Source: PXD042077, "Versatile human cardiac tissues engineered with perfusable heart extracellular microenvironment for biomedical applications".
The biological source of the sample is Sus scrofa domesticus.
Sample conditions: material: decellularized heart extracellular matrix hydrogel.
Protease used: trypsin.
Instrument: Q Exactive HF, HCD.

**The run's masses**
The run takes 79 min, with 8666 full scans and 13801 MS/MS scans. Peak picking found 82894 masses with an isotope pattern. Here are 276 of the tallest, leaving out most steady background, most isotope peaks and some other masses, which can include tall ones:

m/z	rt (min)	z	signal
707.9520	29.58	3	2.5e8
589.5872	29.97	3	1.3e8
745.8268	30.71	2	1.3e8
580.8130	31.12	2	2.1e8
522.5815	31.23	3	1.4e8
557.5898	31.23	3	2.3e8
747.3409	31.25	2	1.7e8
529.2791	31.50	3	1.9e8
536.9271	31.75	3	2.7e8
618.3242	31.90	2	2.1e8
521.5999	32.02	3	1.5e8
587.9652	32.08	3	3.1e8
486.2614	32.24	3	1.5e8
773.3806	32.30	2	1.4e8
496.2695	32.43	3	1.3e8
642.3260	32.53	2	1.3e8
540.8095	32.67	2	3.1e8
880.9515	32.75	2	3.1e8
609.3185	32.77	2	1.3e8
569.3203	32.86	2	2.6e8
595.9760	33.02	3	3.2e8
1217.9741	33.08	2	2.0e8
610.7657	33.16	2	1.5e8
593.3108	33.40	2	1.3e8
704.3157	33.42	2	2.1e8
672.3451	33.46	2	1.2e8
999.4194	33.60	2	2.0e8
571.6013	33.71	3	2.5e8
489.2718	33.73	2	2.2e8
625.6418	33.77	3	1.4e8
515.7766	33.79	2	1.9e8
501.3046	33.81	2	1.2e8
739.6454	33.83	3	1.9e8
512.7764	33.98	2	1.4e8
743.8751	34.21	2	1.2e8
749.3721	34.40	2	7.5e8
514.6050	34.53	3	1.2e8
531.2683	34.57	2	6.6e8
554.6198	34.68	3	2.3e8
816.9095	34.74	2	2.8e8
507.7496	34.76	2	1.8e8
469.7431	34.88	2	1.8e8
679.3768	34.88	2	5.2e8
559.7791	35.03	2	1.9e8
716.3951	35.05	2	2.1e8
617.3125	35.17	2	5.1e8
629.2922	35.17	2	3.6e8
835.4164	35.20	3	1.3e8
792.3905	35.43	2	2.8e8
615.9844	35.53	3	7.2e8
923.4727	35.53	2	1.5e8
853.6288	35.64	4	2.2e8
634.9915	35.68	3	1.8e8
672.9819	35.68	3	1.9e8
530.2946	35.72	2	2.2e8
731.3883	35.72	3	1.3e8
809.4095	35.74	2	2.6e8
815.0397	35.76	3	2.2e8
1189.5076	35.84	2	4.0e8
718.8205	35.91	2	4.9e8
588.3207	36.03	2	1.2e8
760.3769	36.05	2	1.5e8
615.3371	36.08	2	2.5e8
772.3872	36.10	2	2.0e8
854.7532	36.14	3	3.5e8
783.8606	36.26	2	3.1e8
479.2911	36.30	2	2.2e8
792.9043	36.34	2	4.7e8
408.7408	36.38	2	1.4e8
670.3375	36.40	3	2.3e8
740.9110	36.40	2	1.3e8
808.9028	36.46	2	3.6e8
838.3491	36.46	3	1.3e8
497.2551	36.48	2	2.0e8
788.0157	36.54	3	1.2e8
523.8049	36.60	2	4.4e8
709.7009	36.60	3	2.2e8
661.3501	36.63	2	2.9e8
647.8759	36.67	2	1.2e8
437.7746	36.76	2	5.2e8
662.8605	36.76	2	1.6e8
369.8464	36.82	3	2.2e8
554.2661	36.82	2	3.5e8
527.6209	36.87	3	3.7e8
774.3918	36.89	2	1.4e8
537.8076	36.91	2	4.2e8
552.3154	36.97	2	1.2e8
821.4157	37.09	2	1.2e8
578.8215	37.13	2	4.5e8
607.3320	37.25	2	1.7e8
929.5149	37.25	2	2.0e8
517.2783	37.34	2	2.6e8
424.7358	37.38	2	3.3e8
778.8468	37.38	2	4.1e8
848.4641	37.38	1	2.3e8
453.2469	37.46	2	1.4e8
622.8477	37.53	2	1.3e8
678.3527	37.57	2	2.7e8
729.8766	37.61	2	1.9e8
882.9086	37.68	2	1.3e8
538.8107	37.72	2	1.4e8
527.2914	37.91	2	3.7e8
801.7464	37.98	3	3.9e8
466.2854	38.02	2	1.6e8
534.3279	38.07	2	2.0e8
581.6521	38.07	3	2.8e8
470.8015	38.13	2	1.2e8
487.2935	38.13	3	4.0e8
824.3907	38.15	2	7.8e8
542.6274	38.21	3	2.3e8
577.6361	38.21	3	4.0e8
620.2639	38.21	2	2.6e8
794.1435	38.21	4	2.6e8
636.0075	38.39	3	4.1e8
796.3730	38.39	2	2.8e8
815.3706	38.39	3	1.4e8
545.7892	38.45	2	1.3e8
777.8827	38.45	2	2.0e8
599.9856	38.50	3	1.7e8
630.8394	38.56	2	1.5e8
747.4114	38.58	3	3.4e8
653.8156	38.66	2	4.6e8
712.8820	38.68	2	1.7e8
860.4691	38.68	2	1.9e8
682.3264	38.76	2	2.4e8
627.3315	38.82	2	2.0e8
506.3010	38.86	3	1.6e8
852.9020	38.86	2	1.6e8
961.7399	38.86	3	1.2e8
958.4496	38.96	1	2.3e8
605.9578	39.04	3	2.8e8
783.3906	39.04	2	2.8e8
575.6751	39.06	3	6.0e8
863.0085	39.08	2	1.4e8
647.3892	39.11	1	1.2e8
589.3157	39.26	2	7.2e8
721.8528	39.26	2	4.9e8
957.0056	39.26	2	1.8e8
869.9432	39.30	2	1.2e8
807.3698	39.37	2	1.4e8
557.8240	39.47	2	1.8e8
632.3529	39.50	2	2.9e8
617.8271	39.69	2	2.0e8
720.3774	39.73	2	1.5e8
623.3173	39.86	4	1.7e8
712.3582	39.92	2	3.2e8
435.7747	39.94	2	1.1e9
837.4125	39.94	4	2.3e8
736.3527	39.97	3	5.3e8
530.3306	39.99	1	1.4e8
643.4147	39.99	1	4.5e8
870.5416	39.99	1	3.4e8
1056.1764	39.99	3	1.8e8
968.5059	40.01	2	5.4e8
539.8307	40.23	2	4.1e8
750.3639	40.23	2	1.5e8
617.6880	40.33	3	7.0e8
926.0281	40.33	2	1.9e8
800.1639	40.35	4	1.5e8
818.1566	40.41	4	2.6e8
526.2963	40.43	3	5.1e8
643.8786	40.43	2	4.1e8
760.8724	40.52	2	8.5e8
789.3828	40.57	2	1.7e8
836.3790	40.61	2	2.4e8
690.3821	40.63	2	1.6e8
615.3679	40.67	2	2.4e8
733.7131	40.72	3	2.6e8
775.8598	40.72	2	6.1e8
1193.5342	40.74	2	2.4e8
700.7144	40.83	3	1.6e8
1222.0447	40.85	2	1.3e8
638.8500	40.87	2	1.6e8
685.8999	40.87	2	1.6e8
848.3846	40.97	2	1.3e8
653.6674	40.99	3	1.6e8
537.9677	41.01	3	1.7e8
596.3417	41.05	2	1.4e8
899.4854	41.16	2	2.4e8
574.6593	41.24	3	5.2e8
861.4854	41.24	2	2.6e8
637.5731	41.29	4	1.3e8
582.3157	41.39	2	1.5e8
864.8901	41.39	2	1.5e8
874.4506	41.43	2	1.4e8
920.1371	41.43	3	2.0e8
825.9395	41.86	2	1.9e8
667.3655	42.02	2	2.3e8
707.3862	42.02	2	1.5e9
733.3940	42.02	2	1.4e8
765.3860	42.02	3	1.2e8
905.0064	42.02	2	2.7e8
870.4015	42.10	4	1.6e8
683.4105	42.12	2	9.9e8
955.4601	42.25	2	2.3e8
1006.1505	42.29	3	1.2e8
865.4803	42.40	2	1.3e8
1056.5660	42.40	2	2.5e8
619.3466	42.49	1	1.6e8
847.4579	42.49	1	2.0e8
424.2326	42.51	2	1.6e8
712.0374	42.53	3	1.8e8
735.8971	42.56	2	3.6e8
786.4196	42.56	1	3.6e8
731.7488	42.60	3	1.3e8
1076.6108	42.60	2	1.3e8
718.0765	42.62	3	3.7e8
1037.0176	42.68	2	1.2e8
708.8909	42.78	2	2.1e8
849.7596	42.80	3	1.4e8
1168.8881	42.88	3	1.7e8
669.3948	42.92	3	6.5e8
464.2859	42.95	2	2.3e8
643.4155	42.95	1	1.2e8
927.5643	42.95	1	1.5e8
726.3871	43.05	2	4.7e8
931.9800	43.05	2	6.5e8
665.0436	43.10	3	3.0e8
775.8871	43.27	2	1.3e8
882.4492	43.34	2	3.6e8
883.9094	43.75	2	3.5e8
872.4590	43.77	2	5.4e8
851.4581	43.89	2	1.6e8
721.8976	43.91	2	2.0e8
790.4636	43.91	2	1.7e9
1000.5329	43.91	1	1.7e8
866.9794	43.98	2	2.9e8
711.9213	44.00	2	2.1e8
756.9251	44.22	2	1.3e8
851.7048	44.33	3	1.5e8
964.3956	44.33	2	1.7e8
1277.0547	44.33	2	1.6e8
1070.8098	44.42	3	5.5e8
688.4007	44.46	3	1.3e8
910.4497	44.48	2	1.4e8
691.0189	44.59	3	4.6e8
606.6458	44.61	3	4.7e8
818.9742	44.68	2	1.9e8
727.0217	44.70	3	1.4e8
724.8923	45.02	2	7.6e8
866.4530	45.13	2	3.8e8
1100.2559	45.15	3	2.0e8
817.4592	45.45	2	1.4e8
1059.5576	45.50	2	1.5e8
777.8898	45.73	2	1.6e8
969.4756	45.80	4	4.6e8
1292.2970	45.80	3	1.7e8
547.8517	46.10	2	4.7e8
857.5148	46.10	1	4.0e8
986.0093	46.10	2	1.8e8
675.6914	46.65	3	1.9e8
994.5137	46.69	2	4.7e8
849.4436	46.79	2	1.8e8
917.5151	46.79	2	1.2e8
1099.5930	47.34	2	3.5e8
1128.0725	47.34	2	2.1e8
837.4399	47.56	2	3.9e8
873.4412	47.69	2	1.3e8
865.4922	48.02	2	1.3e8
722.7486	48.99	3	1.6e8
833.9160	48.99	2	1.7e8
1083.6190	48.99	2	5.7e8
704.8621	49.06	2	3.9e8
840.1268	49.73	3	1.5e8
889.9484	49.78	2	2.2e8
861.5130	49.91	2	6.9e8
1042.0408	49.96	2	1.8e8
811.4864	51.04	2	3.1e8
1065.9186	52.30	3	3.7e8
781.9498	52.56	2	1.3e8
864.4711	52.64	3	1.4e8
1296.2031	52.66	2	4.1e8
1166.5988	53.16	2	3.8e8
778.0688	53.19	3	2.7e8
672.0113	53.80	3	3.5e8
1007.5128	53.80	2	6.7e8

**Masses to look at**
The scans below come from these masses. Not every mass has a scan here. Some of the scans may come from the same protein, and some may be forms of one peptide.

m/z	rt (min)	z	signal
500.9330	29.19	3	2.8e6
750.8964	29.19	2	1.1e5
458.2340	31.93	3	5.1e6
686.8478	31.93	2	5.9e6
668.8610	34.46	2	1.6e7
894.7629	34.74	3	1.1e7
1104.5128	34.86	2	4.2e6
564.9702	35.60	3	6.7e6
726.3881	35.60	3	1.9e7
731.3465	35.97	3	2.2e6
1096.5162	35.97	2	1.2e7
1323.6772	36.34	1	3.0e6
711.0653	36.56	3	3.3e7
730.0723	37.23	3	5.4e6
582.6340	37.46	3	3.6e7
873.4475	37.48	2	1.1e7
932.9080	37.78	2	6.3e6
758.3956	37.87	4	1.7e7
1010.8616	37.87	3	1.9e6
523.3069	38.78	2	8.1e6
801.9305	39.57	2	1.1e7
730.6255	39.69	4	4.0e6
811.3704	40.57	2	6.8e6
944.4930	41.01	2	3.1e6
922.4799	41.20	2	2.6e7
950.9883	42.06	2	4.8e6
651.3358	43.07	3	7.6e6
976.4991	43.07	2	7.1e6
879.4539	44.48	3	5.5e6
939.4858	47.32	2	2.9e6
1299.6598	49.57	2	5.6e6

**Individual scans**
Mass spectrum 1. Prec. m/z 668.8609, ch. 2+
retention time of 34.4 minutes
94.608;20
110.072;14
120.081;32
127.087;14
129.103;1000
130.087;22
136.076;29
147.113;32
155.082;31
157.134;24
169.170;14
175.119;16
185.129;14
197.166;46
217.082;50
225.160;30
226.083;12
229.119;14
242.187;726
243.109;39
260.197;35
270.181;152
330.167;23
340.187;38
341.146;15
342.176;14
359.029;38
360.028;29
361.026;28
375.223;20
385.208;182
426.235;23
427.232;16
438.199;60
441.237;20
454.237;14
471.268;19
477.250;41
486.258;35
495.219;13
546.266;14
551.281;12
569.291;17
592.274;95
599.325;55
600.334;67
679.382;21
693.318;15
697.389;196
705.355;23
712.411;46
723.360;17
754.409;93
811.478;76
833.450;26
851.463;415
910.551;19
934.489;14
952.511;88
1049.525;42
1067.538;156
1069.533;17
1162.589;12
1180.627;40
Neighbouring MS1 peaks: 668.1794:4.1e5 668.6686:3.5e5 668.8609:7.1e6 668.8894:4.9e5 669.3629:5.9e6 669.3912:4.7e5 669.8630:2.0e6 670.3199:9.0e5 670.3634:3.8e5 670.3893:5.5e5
Peptide call: [Carbamidomethyl]-VLDTPGPPQDLK, 90%
Peaks accounted for:
ion	m/z
PG-CO internal	127.087
a1	129.103
y1-NH3	130.087
y1	147.113
PG internal	155.082
DT internal	217.082
LD internal	229.119
a2	242.187
y2	260.197
b2	270.181
LDT internal	330.167
PQD internal	341.146
y3	375.223
b3	385.208
y8^2	426.235
PPQD internal	438.199
b4	486.258
PPQDL internal	551.281
PGPPQD internal	592.274
y5	600.334
y6-H2O	679.382
y6	697.389
y7	754.409
y8-H2O	833.450
y8	851.463
y9	952.511
y10-H2O	1049.525
y10	1067.538
y11	1180.627

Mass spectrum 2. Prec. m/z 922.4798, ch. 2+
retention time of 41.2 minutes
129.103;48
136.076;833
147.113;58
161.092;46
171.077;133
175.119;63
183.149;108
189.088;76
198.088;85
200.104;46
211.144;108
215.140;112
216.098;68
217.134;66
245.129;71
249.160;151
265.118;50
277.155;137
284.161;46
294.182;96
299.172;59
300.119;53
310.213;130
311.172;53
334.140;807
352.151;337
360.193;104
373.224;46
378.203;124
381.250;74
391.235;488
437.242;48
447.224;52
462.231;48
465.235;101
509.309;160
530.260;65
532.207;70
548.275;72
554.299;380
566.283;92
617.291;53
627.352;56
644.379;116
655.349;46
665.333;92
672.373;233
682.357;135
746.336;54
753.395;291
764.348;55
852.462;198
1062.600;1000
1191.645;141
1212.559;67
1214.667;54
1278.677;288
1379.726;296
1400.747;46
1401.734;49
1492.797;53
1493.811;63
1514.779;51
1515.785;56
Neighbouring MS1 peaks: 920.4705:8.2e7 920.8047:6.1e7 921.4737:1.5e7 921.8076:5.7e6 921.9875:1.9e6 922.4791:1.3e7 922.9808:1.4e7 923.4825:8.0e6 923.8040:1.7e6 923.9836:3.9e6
Peptide call: STYLTSEPIVAQYPFK, 99%
Peaks accounted for:
ion	m/z
y1-H2O	129.103
immonium Y	136.076
y1	147.113
a2	161.092
b2-H2O	171.077
PI-CO internal	183.149
b2	189.088
AQ internal	200.104
PI internal	211.144
LT internal	215.140
PF-CO internal	217.134
PF internal	245.129
TY internal	265.118
y2-NH3	277.155
y2	294.182
VAQ internal	299.172
PIV internal	310.213
b3-H2O	334.140
b3	352.151
TYL-H2O internal	360.193
y3-H2O	373.224
TYL internal	378.203
PIVA internal	381.250
y3	391.235
a4	437.242
b4-H2O	447.224
b4	465.235
PIVAQ internal	509.309
b5-H2O	548.275
y4	554.299
b5	566.283
y5-NH3	665.333
PIVAQY internal	672.373
y5	682.357
y6	753.395
b7-H2O	764.348
y7	852.462
y9	1062.600
y10	1191.645
y11	1278.677
y12	1379.726
y13	1492.797
y13+i	1493.811

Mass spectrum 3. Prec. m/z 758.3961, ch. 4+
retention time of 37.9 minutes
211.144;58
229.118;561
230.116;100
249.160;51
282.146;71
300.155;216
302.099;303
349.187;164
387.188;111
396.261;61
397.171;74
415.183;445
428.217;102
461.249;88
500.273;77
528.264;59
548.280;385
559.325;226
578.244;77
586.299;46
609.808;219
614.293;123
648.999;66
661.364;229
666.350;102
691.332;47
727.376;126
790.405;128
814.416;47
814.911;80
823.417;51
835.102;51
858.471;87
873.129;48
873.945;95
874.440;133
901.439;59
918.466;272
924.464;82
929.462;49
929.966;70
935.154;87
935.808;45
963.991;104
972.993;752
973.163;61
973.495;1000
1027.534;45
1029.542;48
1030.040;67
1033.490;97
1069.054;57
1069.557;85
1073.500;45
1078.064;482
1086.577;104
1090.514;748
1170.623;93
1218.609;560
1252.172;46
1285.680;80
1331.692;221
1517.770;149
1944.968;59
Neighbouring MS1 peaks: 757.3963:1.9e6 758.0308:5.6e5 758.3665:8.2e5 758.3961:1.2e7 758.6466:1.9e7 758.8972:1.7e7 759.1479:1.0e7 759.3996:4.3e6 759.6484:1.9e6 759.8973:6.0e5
Peptide call: IDADIYGKPIPTTQWIKGDQELSNTAR, 99%
Peaks accounted for:
ion	m/z
PI internal	211.144
b2	229.118
TQ internal	230.116
b3-H2O	282.146
b3	300.155
DAD internal	302.099
YGK internal	349.187
a4	387.188
GKPI internal	396.261
b4-H2O	397.171
b4	415.183
PTTQ internal	428.217
y4	461.249
a5	500.273
b5	528.264
y5	548.280
y11^2	609.808
PTTQW internal	614.293
y17^3	648.999
y6	661.364
y12^2	666.350
b6	691.332
PTTQWI internal	727.376
y7	790.405
y14-H2O^2	814.416
y14-NH3^2	814.911
y14^2	823.417
y22^3	835.102
y15^2	873.945
y15^2+i	874.440
y8-NH3	901.439
y8	918.466
y16^2	924.464
y17-H2O^2	963.991
y17^2	972.993
y26^3	973.163
b9	973.495
y18^2	1029.542
y18^2+i	1030.040
y9	1033.490
y19-H2O^2	1069.054
b10-NH3	1069.557
y19^2	1078.064
b10	1086.577
y10	1090.514
y21^2	1170.623
y11	1218.609
y12	1331.692
y13	1517.770
y17	1944.968

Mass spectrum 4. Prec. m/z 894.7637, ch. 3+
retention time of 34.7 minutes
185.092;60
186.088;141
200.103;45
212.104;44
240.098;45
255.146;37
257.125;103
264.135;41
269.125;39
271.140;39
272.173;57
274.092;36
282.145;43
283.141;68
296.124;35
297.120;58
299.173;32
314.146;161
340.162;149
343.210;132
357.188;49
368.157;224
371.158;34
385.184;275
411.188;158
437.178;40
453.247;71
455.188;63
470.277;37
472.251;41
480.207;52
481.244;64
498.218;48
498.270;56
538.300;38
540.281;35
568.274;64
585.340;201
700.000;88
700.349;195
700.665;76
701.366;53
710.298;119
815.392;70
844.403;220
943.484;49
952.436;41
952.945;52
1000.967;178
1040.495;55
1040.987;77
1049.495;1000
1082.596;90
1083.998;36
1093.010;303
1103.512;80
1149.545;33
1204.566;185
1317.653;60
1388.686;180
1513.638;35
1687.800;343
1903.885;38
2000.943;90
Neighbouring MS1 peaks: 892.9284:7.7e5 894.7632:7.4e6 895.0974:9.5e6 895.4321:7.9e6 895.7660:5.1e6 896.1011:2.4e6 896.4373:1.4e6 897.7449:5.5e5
Peptide call: NAAGAISPPSEPSDAITC[Carbamidomethyl]KDDIEAPR, 99%
Peaks accounted for:
ion	m/z
SP internal	185.092
b2	186.088
AAG internal	200.103
b3-NH3	240.098
y2-NH3	255.146
b3	257.125
SPP-H2O internal	264.135
AAGA internal	271.140
y2	272.173
SPP internal	282.145
b4-NH3	297.120
b4	314.146
y3	343.210
a5	357.188
b5-NH3	368.157
PSDA internal	371.158
b5	385.184
PPSE internal	411.188
a6	470.277
y4	472.251
b6-NH3	481.244
PSEPS internal	498.218
b6	498.270
b7-NH3	568.274
y5	585.340
y7	815.392
y15^2	844.403
y8	943.484
y17^2	952.436
y17^2+i	952.945
y18^2	1000.967
y19-H2O^2	1040.495
y19-NH3^2	1040.987
y19^2	1049.495
y20-H2O^2	1083.998
y20^2	1093.010
y9	1103.512
y21^2	1149.545
y10	1204.566
y11	1317.653
y12	1388.686
y15	1687.800
y17	1903.885
y18	2000.943

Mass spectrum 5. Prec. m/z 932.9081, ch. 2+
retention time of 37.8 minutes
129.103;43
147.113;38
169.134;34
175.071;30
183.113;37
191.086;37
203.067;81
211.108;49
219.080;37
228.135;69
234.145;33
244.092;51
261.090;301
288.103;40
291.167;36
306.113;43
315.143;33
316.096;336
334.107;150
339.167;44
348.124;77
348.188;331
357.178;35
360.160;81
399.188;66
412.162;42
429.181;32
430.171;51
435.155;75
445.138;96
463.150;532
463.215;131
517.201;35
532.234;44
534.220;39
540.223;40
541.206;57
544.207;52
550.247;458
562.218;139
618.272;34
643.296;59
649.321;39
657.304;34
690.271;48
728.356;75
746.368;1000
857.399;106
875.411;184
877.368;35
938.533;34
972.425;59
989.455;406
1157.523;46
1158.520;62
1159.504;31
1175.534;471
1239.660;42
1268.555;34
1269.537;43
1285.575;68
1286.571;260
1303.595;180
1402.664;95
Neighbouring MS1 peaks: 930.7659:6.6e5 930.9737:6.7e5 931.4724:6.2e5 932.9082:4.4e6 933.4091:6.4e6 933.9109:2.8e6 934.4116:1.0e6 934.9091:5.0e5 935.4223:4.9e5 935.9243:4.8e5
Peptide call: DSMEVQWNEPVSDGGSK, 99%
Peaks accounted for:
ion	m/z
y1-H2O	129.103
y1	147.113
a2	175.071
SM-CO internal	191.086
b2	203.067
SM internal	219.080
VQ internal	228.135
y2	234.145
NE internal	244.092
ME internal	261.090
y3	291.167
a3	306.113
QW internal	315.143
b3-H2O	316.096
b3	334.107
EVQ-H2O internal	339.167
SME internal	348.124
y4	348.188
EVQ internal	357.178
MEV internal	360.160
PVSD internal	399.188
WNE-H2O internal	412.162
WNE internal	430.171
a4	435.155
b4-H2O	445.138
b4	463.150
y5	463.215
y6-H2O	532.234
a5	534.220
b5-H2O	544.207
y6	550.247
b5	562.218
y12-H2O^2	643.296
y7	649.321
b6	690.271
y8-H2O	728.356
y8	746.368
y9-H2O	857.399
y9	875.411
y10-NH3	972.425
y10	989.455
y11-H2O	1157.523
y11-H2O+i	1158.520
y11	1175.534
y12-H2O	1285.575
y12-NH3	1286.571
y12	1303.595
y13	1402.664

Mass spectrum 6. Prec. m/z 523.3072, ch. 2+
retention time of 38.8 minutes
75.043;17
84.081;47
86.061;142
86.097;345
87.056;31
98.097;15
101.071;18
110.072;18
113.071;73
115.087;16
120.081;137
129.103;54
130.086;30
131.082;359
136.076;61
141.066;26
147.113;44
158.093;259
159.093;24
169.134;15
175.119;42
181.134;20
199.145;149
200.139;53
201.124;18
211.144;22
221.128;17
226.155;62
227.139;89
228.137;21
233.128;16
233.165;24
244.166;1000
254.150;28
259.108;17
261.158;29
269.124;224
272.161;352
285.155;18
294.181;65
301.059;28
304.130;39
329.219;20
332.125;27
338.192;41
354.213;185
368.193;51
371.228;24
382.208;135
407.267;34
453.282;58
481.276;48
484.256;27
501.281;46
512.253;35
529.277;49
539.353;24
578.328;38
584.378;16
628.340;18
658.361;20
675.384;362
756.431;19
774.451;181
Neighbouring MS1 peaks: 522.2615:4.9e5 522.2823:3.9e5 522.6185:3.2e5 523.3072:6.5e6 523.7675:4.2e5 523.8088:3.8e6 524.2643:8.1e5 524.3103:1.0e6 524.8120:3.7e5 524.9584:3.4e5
Peptide call: [Carbamidomethyl]-TIVPGNIFK, 65%
Peaks accounted for:
ion	m/z
immonium K-NH3	84.081
immonium L/I	86.097
immonium N	87.056
immonium F	120.081
y1-H2O	129.103
y1-NH3	130.086
a1	131.082
y1	147.113
NI-CO internal	200.139
NI internal	228.137
a2	244.166
b2-H2O	254.150
y4^2	261.158
PGN internal	269.124
b2	272.161
GNI internal	285.155
y2	294.181
y6^2	338.192
VPGN internal	368.193
b3	371.228
PGNI internal	382.208
y3	407.267
PGNIF internal	529.277
y5	578.328
y6-NH3	658.361
y6	675.384
y7	774.451

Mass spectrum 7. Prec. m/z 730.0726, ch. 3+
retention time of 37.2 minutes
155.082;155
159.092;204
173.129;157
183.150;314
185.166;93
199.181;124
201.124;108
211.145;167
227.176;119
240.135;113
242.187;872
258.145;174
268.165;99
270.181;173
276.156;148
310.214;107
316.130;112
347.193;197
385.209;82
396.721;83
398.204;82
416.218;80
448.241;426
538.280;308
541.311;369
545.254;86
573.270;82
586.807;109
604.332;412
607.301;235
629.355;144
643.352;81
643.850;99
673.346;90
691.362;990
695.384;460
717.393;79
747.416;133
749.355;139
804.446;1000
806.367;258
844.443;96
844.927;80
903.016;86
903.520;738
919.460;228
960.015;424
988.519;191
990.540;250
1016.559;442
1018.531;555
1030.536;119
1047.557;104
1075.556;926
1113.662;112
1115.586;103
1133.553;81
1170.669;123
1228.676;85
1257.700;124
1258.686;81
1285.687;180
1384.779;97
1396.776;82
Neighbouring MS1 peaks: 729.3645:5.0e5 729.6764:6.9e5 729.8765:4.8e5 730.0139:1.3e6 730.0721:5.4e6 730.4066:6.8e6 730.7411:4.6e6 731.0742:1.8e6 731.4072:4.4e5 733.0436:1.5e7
Peptide call: [Carbamidomethyl]-VLDRPGPPEGPIVISGVTAEK, 75%
Peaks accounted for:
ion	m/z
PG internal	155.082
IS-CO internal	173.129
PI-CO internal	183.150
IS internal	201.124
PI internal	211.145
a2	242.187
y2-H2O	258.145
GPI internal	268.165
b2	270.181
y2	276.156
PIV internal	310.214
y3	347.193
b3	385.209
b7^2	396.721
y4	448.241
b10^2	538.280
b4	541.311
b11^2	586.807
y6	604.332
b12^2	643.352
b12^2+i	643.850
y7-H2O	673.346
y7	691.362
b6	695.384
y15^2	747.416
y8	804.446
y9	903.520
y19^2	960.015
a9	990.540
y20^2	1016.559
b9	1018.531
a10	1047.557
b10	1075.556
y11	1113.662
y12	1170.669
a12	1257.700
b12	1285.687
y14	1396.776

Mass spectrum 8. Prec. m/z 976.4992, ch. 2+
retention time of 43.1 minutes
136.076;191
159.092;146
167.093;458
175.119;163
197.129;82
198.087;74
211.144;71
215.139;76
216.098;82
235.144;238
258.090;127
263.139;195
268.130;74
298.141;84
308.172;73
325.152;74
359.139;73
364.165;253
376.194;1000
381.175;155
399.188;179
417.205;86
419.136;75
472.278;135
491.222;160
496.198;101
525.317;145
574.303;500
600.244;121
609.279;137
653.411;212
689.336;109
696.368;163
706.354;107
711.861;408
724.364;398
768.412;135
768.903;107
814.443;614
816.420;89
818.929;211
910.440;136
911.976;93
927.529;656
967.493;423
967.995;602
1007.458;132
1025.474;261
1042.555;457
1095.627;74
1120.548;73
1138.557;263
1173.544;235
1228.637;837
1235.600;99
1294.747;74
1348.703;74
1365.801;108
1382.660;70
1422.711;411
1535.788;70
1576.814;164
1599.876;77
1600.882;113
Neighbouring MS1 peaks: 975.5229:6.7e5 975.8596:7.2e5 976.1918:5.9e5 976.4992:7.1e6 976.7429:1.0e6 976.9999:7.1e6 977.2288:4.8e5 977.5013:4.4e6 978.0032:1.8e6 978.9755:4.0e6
Peptide call: ESVTLH[Carbamidomethyl]WDLPLIDGGSR, 90%
Peaks accounted for:
ion	m/z
immonium W	159.092
y1	175.119
TL-H2O internal	197.129
LP internal	211.144
TL internal	215.139
b3-H2O	298.141
LH[Carbamidomethyl] internal	308.172
y4	376.194
b4-H2O	399.188
b4	417.205
y5	491.222
H[Carbamidomethyl]WD internal	496.198
LH[Carbamidomethyl]WD internal	609.279
a6	696.368
b6-H2O	706.354
y12^2	711.861
b6	724.364
y13^2	768.412
y8	814.443
y14^2	818.929
b7	910.440
y16^2	911.976
y9	927.529
precursor-H2O^2	967.493
precursor-NH3^2	967.995
b8-H2O	1007.458
b8	1025.474
y10	1042.555
b9-H2O	1120.548
b9	1138.557
y11	1228.637
b10	1235.600
b11	1348.703
y12	1422.711
y13	1535.788
b13	1576.814

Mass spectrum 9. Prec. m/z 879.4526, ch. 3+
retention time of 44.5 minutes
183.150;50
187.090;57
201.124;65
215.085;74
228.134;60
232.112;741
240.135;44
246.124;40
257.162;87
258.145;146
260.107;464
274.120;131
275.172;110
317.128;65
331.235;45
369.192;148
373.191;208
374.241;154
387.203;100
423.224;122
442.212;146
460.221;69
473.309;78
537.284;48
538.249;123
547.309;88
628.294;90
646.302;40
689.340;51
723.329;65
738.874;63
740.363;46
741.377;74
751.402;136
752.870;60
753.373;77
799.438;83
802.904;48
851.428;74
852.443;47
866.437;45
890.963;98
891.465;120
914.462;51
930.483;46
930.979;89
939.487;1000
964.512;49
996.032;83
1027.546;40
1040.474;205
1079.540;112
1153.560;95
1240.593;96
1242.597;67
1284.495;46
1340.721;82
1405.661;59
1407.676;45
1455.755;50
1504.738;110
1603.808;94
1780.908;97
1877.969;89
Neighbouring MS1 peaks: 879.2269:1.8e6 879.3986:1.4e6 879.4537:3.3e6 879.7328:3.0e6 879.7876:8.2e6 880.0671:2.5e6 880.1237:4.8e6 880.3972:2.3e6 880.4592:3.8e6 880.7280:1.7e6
Peptide call: C[Carbamidomethyl]VLSWLPPLDDGGAKIDYYVVQK, 99%
Peaks accounted for:
ion	m/z
LS internal	201.124
VQ internal	228.134
a2	232.112
SW-CO internal	246.124
y2-H2O	257.162
y2-NH3	258.145
b2	260.107
SW internal	274.120
y2	275.172
LSW-H2O internal	369.192
b3	373.191
y3	374.241
LSW internal	387.203
PPLD internal	423.224
b4-H2O	442.212
b4	460.221
y4	473.309
PPLDD internal	538.249
b5-H2O	628.294
b5	646.302
b6-H2O	741.377
y6	799.438
y16^2	890.963
y16^2+i	891.465
y7	914.462
y17-H2O^2	930.483
y17-NH3^2	930.979
y17^2	939.487
y18^2	996.032
y8	1027.546
y12	1340.721
y13	1455.755
y16	1780.908
y17	1877.969

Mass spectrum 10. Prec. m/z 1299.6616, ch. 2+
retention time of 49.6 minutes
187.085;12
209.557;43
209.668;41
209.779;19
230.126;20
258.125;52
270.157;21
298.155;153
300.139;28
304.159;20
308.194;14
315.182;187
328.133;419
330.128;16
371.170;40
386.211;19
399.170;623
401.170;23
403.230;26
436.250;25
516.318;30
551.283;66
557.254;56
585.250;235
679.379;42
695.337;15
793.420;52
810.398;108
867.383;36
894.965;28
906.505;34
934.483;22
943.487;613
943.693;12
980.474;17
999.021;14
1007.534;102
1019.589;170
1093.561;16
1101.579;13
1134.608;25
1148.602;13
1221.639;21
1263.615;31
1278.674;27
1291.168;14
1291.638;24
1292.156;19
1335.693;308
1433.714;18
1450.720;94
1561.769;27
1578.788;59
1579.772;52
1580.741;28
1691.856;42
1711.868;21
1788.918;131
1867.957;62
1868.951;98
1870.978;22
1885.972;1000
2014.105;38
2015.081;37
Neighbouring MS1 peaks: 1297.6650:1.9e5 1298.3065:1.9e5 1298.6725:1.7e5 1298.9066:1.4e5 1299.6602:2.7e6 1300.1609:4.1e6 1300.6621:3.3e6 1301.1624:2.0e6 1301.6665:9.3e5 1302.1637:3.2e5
Peptide call: C[Pyro-carbamidomethyl]ALAWKPPLQDGGSDIINYIVER, 70%
Peaks accounted for:
ion	m/z
AW internal	258.125
a3	300.139
y2	304.159
WK internal	315.182
b3	328.133
b4	399.170
y3	403.230
y4	516.318
PPLQD internal	551.283
a5	557.254
b5	585.250
y5	679.379
b6-H2O	695.337
y6	793.420
b7	810.398
y16^2	894.965
y7	906.505
y17-H2O^2	934.483
y17^2	943.487
y18-NH3^2	999.021
y18^2	1007.534
y8	1019.589
y9	1134.608
b10	1148.602
y10	1221.639
b11	1263.615
y11	1278.674
y12	1335.693
y13	1450.720
y14-NH3	1561.769
y14	1578.788
y15	1691.856
y16	1788.918
y17-H2O	1867.957
y17-NH3	1868.951
y17	1885.972

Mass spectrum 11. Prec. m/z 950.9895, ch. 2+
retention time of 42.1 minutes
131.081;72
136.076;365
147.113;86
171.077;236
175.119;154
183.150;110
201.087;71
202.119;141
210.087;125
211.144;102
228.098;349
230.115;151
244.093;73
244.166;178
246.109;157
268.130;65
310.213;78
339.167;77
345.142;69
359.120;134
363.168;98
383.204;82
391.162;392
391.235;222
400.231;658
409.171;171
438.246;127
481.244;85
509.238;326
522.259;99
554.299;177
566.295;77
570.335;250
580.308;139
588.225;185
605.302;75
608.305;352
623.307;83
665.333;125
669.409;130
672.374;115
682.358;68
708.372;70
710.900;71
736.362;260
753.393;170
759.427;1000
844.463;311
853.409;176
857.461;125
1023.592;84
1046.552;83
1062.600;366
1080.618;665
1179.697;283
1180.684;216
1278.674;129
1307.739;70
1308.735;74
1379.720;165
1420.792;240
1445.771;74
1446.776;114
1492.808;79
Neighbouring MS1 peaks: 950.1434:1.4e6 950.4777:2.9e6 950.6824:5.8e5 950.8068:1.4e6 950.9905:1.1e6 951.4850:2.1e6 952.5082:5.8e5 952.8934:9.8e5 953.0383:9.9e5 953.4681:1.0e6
Compared with scan 2, the neutral mass is about 57.02 Da heavier. The peaks in common include scan 2's y3, y4, y5, y6, y9, y11, y12 and y13. Shifted by that mass: that scan's b2 to 246.109, b3 to 409.171, b4 to 522.259, b5 to 623.307.
Peptide call: [Carbamidomethyl]-STYLTSEPIVAQYPFK, 70%
Peaks accounted for:
ion	m/z
immonium Y	136.076
y1	147.113
b2-H2O	228.098
b2	246.109
PIV internal	310.213
AQY internal	363.168
b3-H2O	391.162
y3	391.235
b3	409.171
b4	522.259
y4	554.299
b5	623.307
y5-NH3	665.333
PIVAQY internal	672.374
y5	682.358
y6-NH3	736.362
y6	753.393
y9	1062.600
y11	1278.674
y12	1379.720
y13	1492.808

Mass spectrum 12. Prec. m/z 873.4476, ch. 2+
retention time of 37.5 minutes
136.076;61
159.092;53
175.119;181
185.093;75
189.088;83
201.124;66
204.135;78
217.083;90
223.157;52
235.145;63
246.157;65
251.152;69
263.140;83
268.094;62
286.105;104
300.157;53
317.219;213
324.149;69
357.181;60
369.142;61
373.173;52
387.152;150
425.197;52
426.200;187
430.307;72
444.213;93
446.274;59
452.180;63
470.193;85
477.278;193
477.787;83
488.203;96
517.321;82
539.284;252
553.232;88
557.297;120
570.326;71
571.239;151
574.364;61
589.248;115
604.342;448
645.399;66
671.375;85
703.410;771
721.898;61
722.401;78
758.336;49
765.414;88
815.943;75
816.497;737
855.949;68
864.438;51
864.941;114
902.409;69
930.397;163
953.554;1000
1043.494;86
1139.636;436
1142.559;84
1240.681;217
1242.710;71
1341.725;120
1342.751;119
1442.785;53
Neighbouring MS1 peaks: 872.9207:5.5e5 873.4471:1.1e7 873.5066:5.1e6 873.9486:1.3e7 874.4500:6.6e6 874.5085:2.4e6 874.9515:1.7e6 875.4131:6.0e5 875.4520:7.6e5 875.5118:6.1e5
Peptide call: DTSTTTWHIVSATVAR, 99%
Peaks accounted for:
ion	m/z
immonium W	159.092
y1	175.119
a2	189.088
TV internal	201.124
b2	217.083
HI-CO internal	223.157
y2	246.157
HI internal	251.152
b3-H2O	286.105
WH internal	324.149
b4-H2O	387.152
TWH internal	425.197
y4	446.274
y9^2	477.278
b5-H2O	488.203
y10^2	570.326
b6-H2O	589.248
y6	604.342
y12^2	671.375
y7	703.410
y13^2	721.898
y13^2+i	722.401
y14^2	765.414
y15^2	815.943
y8	816.497
precursor-H2O^2	864.438
precursor-NH3^2	864.941
a8	902.409
b8	930.397
y9	953.554
b9	1043.494
y10	1139.636
b10	1142.559
y11	1240.681
y12	1341.725
y13	1442.785

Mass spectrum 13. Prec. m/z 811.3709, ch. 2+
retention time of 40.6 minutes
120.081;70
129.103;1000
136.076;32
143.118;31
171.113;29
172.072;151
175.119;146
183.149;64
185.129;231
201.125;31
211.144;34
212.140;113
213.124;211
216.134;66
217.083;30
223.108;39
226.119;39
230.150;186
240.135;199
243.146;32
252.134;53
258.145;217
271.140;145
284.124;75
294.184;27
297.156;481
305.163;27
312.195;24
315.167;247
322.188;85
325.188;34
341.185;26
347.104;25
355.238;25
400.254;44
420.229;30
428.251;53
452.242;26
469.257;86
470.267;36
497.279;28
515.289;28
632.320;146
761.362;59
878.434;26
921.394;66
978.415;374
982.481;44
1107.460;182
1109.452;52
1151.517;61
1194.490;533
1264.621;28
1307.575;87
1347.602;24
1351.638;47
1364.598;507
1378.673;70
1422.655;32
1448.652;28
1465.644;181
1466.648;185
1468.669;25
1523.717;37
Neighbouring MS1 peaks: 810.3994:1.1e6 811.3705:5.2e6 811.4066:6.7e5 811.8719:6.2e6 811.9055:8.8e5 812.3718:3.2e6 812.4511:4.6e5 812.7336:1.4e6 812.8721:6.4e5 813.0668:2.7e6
Peptide call: [Carbamidomethyl]-VTGLSEGC[Carbamidomethyl]EYFFR, 85%
Peaks accounted for:
ion	m/z
immonium F	120.081
a1	129.103
immonium Y	136.076
GL-CO internal	143.118
GL internal	171.113
y1	175.119
LS internal	201.125
SE internal	217.083
a2	230.150
b2-H2O	240.135
b2	258.145
b3-H2O	297.156
y2-NH3	305.163
b3	315.167
y2	322.188
EGC[Carbamidomethyl] internal	347.104
a4	400.254
b4	428.251
y3	469.257
b5	515.289
y4	632.320
y5	761.362
y6	921.394
y7	978.415
y8	1107.460
y9	1194.490
y10	1307.575
y11	1364.598
y12	1465.644
y12+i	1466.648

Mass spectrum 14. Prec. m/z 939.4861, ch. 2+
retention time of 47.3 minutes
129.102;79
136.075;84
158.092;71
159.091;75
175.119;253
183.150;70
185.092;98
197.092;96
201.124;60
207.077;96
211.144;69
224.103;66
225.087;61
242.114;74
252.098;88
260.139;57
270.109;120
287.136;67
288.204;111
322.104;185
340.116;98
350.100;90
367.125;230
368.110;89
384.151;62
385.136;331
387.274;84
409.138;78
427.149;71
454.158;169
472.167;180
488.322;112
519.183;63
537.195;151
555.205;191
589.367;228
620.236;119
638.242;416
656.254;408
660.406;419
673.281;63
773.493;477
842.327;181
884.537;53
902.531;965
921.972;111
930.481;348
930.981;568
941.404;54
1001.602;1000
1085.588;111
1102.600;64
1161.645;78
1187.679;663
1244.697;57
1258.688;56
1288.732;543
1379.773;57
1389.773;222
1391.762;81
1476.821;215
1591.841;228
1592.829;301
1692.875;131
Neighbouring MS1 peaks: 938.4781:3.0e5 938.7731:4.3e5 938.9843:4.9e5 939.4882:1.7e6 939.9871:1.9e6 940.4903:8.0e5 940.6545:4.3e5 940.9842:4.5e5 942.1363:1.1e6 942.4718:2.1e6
Peptide call: [Carbamidomethyl]-QTDSTTWVELATTVIR, 70%
Peaks accounted for:
ion	m/z
a1	158.092
immonium W	159.091
y1	175.119
TV internal	201.124
b2-NH3	270.109
b2	287.136
y2	288.204
b3-H2O	384.151
b3-NH3	385.136
y3	387.274
b4-NH3	472.167
y4	488.322
y5	589.367
y6	660.406
b6-H2O	673.281
y7	773.493
y8	902.531
precursor-H2O^2	930.481
precursor-NH3^2	930.981
y9	1001.602
y10	1187.679
y11	1288.732
y12	1389.773
y13	1476.821
y14	1591.841
y15	1692.875

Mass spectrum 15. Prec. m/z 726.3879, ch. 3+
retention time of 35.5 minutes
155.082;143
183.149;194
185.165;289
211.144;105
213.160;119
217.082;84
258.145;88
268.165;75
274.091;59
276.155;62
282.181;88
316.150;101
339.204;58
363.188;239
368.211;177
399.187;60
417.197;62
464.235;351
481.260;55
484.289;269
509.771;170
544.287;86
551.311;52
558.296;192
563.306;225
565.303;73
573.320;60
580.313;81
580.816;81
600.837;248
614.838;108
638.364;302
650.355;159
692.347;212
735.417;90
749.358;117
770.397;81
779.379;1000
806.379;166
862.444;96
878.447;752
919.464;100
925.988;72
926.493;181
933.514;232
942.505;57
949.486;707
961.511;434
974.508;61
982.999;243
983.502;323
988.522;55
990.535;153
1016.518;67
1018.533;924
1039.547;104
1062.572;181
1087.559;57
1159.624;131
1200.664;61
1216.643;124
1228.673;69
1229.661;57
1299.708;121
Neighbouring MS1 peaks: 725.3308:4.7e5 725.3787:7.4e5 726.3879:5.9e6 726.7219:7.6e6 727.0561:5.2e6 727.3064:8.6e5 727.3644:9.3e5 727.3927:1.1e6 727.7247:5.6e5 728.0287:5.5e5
Peptide call: VLDRPGPPEGPLAVSEVTSEK, 99%
Peaks accounted for:
ion	m/z
PG internal	155.082
PL-CO internal	183.149
a2	185.165
PL internal	211.144
b2	213.160
SE internal	217.082
y2-H2O	258.145
GPL internal	268.165
y2	276.155
PLA internal	282.181
VSE internal	316.150
GPLA internal	339.204
y3	363.188
b7^2	368.211
SEVT internal	417.197
y4	464.235
b9^2	481.260
b4	484.289
b10^2	509.771
b11^2	558.296
y5	563.306
y11^2	580.313
y11^2+i	580.816
b12^2	614.838
b6	638.364
b13^2	650.355
y6	692.347
b7	735.417
y15^2	770.397
y7	779.379
y8	878.447
a9	933.514
b19-H2O^2	942.505
y9	949.486
b9	961.511
y19^2	982.999
y19^2+i	983.502
a10	990.535
b10	1018.533
y20^2	1039.547
y10	1062.572
y11	1159.624
y12	1216.643
b12	1228.673
b13	1299.708

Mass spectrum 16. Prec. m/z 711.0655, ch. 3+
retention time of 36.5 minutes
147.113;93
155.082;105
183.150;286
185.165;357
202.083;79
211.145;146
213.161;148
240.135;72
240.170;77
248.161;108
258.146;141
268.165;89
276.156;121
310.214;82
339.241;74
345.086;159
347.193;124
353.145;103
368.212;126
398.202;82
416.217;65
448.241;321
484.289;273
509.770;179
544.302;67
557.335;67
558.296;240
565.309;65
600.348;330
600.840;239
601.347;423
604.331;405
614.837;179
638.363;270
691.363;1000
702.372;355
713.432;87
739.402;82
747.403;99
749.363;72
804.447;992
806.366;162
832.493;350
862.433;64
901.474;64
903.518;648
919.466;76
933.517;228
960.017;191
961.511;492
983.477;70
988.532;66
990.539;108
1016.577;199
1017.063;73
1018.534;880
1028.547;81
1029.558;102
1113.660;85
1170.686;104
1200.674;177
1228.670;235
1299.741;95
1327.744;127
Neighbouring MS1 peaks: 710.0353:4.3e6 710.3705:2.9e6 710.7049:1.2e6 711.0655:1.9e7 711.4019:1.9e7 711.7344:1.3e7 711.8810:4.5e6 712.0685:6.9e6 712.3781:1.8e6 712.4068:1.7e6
Peptide call: VLDRPGPPEGPIVISGVTAEK, 99%
Peaks accounted for:
ion	m/z
y1	147.113
PG internal	155.082
PI-CO internal	183.150
a2	185.165
PI internal	211.145
b2	213.161
y2-H2O	258.146
GPI internal	268.165
y2	276.156
PIV internal	310.214
y3	347.193
b7^2	368.212
y4	448.241
b4	484.289
b10^2	509.770
y11^2	557.335
b11^2	558.296
y6	604.331
b12^2	614.837
b6	638.363
y7	691.363
y8	804.447
y9	903.518
a9	933.517
y19^2	960.017
b9	961.511
a10	990.539
b10	1018.534
y11	1113.660
y12	1170.686
a12	1200.674
b12	1228.670
a13	1299.741
b13	1327.744

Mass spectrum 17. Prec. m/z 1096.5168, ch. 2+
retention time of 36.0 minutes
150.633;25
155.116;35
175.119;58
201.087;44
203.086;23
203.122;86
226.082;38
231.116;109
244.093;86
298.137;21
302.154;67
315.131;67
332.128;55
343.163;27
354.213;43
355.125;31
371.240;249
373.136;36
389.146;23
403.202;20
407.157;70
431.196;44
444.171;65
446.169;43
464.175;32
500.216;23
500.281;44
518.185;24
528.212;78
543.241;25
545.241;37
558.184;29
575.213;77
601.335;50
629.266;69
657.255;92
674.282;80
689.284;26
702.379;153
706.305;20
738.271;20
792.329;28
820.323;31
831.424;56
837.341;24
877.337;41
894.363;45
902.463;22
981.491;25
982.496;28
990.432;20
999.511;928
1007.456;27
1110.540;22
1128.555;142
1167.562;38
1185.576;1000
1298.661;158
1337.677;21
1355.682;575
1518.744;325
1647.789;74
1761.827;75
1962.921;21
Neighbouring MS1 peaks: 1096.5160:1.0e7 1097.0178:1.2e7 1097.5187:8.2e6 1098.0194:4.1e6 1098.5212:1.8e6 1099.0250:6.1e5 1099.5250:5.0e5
Peptide call: VMAENEYGIGEPAETTEPVR, 99%
Peaks accounted for:
ion	m/z
y1	175.119
AE internal	201.087
MA internal	203.086
a2	203.122
EN-H2O internal	226.082
b2	231.116
EN internal	244.093
EPA internal	298.137
b3	302.154
AEN internal	315.131
MAE internal	332.128
y3-NH3	354.213
ENE-H2O internal	355.125
y3	371.240
ENE internal	373.136
NEY-H2O internal	389.146
a4	403.202
NEY internal	407.157
b4	431.196
AENE internal	444.171
MAEN internal	446.169
NEYG internal	464.175
y4	500.281
b5-NH3	528.212
b5	545.241
y5	601.335
b6-NH3	657.255
b6	674.282
y6	702.379
b7-NH3	820.323
y7	831.424
b7	837.341
b8-NH3	877.337
b8	894.363
y8	902.463
b9-NH3	990.432
y9	999.511
b9	1007.456
y10-H2O	1110.540
y10	1128.555
y11-H2O	1167.562
y11	1185.576
y12	1298.661
y13-H2O	1337.677
y13	1355.682
y14	1518.744
y15	1647.789
y16	1761.827

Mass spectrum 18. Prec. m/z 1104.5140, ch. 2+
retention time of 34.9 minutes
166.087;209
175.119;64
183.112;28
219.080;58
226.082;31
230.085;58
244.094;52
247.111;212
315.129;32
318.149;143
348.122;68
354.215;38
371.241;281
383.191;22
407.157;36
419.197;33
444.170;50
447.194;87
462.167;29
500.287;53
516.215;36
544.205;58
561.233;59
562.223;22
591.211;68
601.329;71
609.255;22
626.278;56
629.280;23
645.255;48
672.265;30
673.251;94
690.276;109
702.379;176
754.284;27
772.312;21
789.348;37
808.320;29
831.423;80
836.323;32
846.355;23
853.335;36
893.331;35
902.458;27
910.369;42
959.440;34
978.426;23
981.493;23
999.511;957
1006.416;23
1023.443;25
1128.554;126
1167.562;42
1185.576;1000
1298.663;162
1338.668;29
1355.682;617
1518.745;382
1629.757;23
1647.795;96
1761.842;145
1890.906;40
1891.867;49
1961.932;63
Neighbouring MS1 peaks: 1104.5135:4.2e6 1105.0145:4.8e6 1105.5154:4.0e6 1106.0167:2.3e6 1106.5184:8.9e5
Relative to scan 17, the neutral mass is about 15.99 Da heavier. The peaks in common include that scan's y9, y10, y11, y12, y13, y14, y15 and y16. Shifted by that mass: scan 17's b2 to 247.111, b3 to 318.149, b4 to 447.194, b5 to 561.233, b6 to 690.276.
Peptide call: VM[Oxidation]AENEYGIGEPAETTEPVR, 99%
Peaks accounted for:
ion	m/z
y1	175.119
b2-CH4SO	183.112
M[Oxidation]A internal	219.080
EN-H2O internal	226.082
EN internal	244.094
b2	247.111
AEN internal	315.129
b3	318.149
M[Oxidation]AE internal	348.122
y3-NH3	354.215
y3	371.241
b4-CH4SO	383.191
NEY internal	407.157
a4	419.197
AENE internal	444.170
b4	447.194
M[Oxidation]AEN internal	462.167
y4	500.287
b5-NH3	544.205
b5	561.233
y5	601.329
b6-CH4SO	626.278
PAETTE internal	629.280
b6-H2O	672.265
b6-NH3	673.251
b6	690.276
y6	702.379
b7-CH4SO	789.348
y7	831.423
b7	853.335
b8-NH3	893.331
y8	902.458
b8	910.369
y9-H2O	981.493
y9	999.511
b9-NH3	1006.416
b9	1023.443
y10	1128.554
y11-H2O	1167.562
y11	1185.576
y12	1298.663
y13	1355.682
y14	1518.745
y15	1647.795
y16	1761.842

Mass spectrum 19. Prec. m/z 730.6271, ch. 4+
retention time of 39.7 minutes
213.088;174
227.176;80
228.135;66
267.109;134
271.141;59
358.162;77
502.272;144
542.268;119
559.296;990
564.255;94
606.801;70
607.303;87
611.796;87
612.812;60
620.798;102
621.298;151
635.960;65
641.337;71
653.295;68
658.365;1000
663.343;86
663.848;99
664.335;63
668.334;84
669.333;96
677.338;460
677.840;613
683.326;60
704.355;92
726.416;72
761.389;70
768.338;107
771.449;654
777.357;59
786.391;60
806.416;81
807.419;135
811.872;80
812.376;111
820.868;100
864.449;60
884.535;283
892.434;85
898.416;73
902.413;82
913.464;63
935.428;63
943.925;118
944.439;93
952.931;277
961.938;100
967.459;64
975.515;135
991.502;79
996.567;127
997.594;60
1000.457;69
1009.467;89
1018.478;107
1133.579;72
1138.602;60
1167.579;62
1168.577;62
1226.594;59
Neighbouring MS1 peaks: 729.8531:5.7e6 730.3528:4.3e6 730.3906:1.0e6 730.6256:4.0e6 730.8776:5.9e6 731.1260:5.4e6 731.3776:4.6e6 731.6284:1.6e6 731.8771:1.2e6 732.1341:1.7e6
Peptide call: EHGESLDKASIESTSSYTLLIVGNVNR, 90%
Peaks accounted for:
ion	m/z
LL internal	227.176
b2	267.109
VGN internal	271.141
y4	502.272
y5-NH3	542.268
y5	559.296
y6-NH3	641.337
b6	653.295
y6	658.365
b13-H2O^2	683.326
y7	771.449
b15-H2O^2	777.357
b16-H2O^2	820.868
y8	884.535
b17-H2O^2	902.413
b18-H2O^2	952.931
b18^2	961.938
b9	967.459
b19-H2O^2	1009.467
b19^2	1018.478
b11	1167.579
b11+i	1168.577

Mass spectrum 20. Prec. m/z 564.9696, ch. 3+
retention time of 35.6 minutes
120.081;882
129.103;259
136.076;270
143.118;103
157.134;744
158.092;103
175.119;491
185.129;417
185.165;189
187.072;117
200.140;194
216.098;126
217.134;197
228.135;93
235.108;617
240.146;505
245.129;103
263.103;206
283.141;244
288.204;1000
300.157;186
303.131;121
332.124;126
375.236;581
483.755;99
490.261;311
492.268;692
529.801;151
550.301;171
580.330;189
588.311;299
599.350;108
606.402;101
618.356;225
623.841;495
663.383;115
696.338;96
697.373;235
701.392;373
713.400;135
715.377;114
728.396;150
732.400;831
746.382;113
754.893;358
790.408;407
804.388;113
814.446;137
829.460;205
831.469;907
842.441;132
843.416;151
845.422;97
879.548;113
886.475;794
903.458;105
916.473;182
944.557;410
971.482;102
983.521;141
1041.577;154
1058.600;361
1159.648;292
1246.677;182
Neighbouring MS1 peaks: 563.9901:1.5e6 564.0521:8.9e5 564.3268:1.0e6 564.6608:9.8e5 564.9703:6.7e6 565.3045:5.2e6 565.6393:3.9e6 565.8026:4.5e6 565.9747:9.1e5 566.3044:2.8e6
Peptide call: IADFSTNLVNKDSLR, 99%
Peaks accounted for:
ion	m/z
immonium F	120.081
a2	157.134
y1-NH3	158.092
y1	175.119
b2	185.129
AD internal	187.072
NL-CO internal	200.140
TN internal	216.098
NL internal	228.135
FS internal	235.108
DF internal	263.103
y2	288.204
b3	300.157
STN internal	303.131
y3	375.236
y4	490.261
y9^2	529.801
y10^2	580.330
y5	618.356
y11^2	623.841
y12^2	697.373
y6-NH3	715.377
y6	732.400
y13-NH3^2	746.382
y13^2	754.893
y14^2	790.408
y7-NH3	814.446
y7	831.469
y8	944.557
y9-NH3	1041.577
y9	1058.600
y10	1159.648
y11	1246.677
Probably co-isolated: RIESLNEEIAFLKK, charge 3, m/z 563.99; its peaks: b5 599.350, y5 606.402, b6 713.400, b7 842.441, b8 971.482

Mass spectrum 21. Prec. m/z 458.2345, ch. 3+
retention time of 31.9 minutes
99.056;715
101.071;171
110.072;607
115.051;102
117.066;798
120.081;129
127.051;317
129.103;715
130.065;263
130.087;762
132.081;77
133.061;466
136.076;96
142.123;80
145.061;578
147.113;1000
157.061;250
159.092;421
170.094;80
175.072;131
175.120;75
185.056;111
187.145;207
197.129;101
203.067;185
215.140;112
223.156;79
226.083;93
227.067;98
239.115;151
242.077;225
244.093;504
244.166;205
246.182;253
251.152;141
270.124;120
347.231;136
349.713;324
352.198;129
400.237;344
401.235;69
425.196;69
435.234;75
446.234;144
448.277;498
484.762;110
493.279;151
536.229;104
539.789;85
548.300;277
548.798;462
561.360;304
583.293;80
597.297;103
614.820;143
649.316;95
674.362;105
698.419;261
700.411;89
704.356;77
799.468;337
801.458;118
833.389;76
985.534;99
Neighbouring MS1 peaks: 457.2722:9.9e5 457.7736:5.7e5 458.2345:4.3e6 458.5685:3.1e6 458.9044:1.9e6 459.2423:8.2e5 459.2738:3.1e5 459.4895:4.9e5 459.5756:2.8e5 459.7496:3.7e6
Peptide call: GSDQWTHITTVK, 99%
Peaks accounted for:
ion	m/z
immonium Q	101.071
immonium H	110.072
a2	117.066
b2-H2O	127.051
y1-H2O	129.103
y1-NH3	130.087
b2	145.061
y1	147.113
immonium W	159.092
SD-CO internal	175.072
SD-H2O internal	185.056
IT-CO internal	187.145
IT-H2O internal	197.129
SD internal	203.067
IT internal	215.140
HI-CO internal	223.156
TH internal	239.115
b3-H2O	242.077
DQ internal	244.093
y2	246.182
HI internal	251.152
y3	347.231
y6^2	349.713
THI internal	352.198
y7^2	400.237
WTH internal	425.196
y4	448.277
y8-NH3^2	484.762
y8^2	493.279
y9-H2O^2	548.300
y9-NH3^2	548.798
y5	561.360
y10^2	614.820
y6	698.419
y7	799.468

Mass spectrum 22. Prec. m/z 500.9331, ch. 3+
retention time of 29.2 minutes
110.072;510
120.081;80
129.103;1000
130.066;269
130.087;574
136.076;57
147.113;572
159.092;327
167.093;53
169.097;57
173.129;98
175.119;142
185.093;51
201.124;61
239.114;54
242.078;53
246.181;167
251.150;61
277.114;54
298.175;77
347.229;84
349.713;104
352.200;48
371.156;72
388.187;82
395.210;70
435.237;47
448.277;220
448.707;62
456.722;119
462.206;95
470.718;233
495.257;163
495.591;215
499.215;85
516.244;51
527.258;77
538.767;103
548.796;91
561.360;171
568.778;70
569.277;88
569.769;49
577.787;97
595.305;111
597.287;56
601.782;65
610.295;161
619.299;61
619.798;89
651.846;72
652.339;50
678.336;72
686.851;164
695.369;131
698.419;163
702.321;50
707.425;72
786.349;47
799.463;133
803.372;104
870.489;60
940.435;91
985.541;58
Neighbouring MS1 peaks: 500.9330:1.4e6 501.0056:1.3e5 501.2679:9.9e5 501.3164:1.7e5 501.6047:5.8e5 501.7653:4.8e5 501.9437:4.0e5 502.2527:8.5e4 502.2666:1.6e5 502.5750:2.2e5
Compared with scan 21, the neutral mass is about 128.10 Da heavier. Recurring here: that scan's y1, y2, y3, y4, y5, y6, y6^2 and y7.
Peptide call: KGSDQWTHITTVK, 99%
Peaks accounted for:
ion	m/z
immonium H	110.072
y1-H2O	129.103
y1-NH3	130.087
y1	147.113
immonium W	159.092
b2-NH3	169.097
TV-CO internal	173.129
TV internal	201.124
TH internal	239.114
y2	246.181
HI internal	251.150
y3	347.229
y6^2	349.713
THI internal	352.200
b4-NH3	371.156
b4	388.187
y4	448.277
b8-NH3^2	462.206
b8^2	470.718
precursor-NH3^3	495.257
precursor-NH3^3+i	495.591
b5-NH3	499.215
b5	516.244
b9^2	527.258
y9-NH3^2	548.796
y5	561.360
b10-H2O^2	568.778
b10-NH3^2	569.277
b10^2	577.787
b11-H2O^2	619.299
b11-NH3^2	619.798
y12-NH3^2	678.336
y12^2	686.851
y6	698.419
b6	702.321
b7-NH3	786.349
y7	799.463
b7	803.372
b8	940.435
y8	985.541

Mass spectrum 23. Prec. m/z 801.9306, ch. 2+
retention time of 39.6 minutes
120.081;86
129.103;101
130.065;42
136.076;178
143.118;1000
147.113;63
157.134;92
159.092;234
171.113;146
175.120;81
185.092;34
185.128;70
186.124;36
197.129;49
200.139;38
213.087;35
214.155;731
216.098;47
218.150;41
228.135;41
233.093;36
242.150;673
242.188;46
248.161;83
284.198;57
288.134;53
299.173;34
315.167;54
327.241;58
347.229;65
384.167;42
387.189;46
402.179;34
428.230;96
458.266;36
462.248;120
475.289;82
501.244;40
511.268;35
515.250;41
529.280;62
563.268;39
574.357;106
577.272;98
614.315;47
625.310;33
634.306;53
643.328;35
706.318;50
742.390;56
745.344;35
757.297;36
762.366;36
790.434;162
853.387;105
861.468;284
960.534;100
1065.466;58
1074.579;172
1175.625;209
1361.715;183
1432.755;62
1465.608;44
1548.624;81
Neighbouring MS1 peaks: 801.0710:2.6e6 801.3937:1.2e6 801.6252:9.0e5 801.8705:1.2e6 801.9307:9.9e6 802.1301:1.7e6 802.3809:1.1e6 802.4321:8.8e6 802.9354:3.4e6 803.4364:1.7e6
Peptide call: [Carbamidomethyl]-LAWTNVASEVQVTK, 85%
Peaks accounted for:
ion	m/z
y1-H2O	129.103
a1	143.118
y1	147.113
immonium W	159.092
b1	171.113
VQ-CO internal	200.139
a2	214.155
TN internal	216.098
VQ internal	228.135
b2	242.150
y2	248.161
WT internal	288.134
TNV internal	315.167
y3	347.229
WTN-H2O internal	384.167
VASE internal	387.189
WTN internal	402.179
b3	428.230
y4-NH3	458.266
y4	475.289
WTNV internal	501.244
b4-H2O	511.268
b4	529.280
y5	574.357
b5-H2O	625.310
b5	643.328
b6	742.390
y7	790.434
y8	861.468
y9	960.534
y10	1074.579
y11	1175.625
y12	1361.715
y13	1432.755

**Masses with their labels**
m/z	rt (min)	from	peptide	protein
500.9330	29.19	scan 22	KGSDQWTHITTVK	Titin (A0A8D0P1X1)
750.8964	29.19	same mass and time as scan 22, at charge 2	KGSDQWTHITTVK	Titin (A0A8D0P1X1)
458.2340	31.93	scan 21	GSDQWTHITTVK	Titin (A0A8D0P1X1)
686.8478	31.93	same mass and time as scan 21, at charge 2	GSDQWTHITTVK	Titin (A0A8D0P1X1)
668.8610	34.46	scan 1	[Carbamidomethyl]-VLDTPGPPQDLK	Titin (A0A8D0P1X1)
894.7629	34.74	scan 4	NAAGAISPPSEPSDAITC[Carbamidomethyl]KDDIEAPR	Titin (A0A8D0P1X1)
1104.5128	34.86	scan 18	VM[Oxidation]AENEYGIGEPAETTEPVR	Titin (A0A8D0P1X1)
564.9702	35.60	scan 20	IADFSTNLVNKDSLR	Titin (A0A8D0P1X1)
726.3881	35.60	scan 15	VLDRPGPPEGPLAVSEVTSEK	Titin (A0A8D0P1X1)
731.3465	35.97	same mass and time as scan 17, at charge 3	VMAENEYGIGEPAETTEPVR	Titin (A0A8D0P1X1)
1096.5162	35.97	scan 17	VMAENEYGIGEPAETTEPVR	Titin (A0A8D0P1X1)
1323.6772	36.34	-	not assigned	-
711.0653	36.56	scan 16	VLDRPGPPEGPIVISGVTAEK	Titin (A0A8D0P1X1)
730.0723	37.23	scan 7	[Carbamidomethyl]-VLDRPGPPEGPIVISGVTAEK (uncertain)	Titin (A0A8D0P1X1), if the peptide is right
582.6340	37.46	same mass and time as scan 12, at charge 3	DTSTTTWHIVSATVAR	Titin (A0A8D0P1X1)
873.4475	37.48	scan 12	DTSTTTWHIVSATVAR	Titin (A0A8D0P1X1)
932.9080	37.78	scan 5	DSMEVQWNEPVSDGGSK	Titin (A0A8D0P1X1)
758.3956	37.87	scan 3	IDADIYGKPIPTTQWIKGDQELSNTAR	Titin (A0A8D0P1X1)
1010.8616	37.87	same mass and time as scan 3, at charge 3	IDADIYGKPIPTTQWIKGDQELSNTAR	Titin (A0A8D0P1X1)
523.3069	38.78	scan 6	[Carbamidomethyl]-TIVPGNIFK (uncertain)	Titin (A0A8D0P1X1), if the peptide is right
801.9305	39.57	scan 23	[Carbamidomethyl]-LAWTNVASEVQVTK	Titin (A0A8D0P1X1)
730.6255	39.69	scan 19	EHGESLDKASIESTSSYTLLIVGNVNR	Titin (A0A8D0P1X1)
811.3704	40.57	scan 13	[Carbamidomethyl]-VTGLSEGC[Carbamidomethyl]EYFFR	Titin (A0A8D0P1X1)
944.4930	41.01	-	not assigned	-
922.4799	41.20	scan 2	STYLTSEPIVAQYPFK	Titin (A0A8D0P1X1)
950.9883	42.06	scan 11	[Carbamidomethyl]-STYLTSEPIVAQYPFK (uncertain)	Titin (A0A8D0P1X1), if the peptide is right
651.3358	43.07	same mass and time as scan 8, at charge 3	ESVTLH[Carbamidomethyl]WDLPLIDGGSR	Titin (A0A8D0P1X1)
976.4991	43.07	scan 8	ESVTLH[Carbamidomethyl]WDLPLIDGGSR	Titin (A0A8D0P1X1)
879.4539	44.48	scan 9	C[Carbamidomethyl]VLSWLPPLDDGGAKIDYYVVQK	Titin (A0A8D0P1X1)
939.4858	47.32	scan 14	[Carbamidomethyl]-QTDSTTWVELATTVIR (uncertain)	Titin (A0A8D0P1X1), if the peptide is right
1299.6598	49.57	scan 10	C[Pyro-carbamidomethyl]ALAWKPPLQDGGSDIINYIVER (uncertain)	Titin (A0A8D0P1X1), if the peptide is right

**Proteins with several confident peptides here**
- Scans 1, 2, 3, 4, 5, 8, 9, 12, 13, 15, 16, 17, 18, 19, 20, 21, 22 and 23: 17 peptides of Titin (A0A8D0P1X1). These scans cover residues 14490-14506, 14536-14568, 14614-14626, 15043-15068, 15120-15134, 15159-15202, 15208-15221, 15505-15531, 15556-15567, 15890-15905, 15932-15947, 15963-15979, 16171-16197 and 16241-16261 of its 27034 residues. Scans 6, 7, 10, 11 and 14 may belong here too.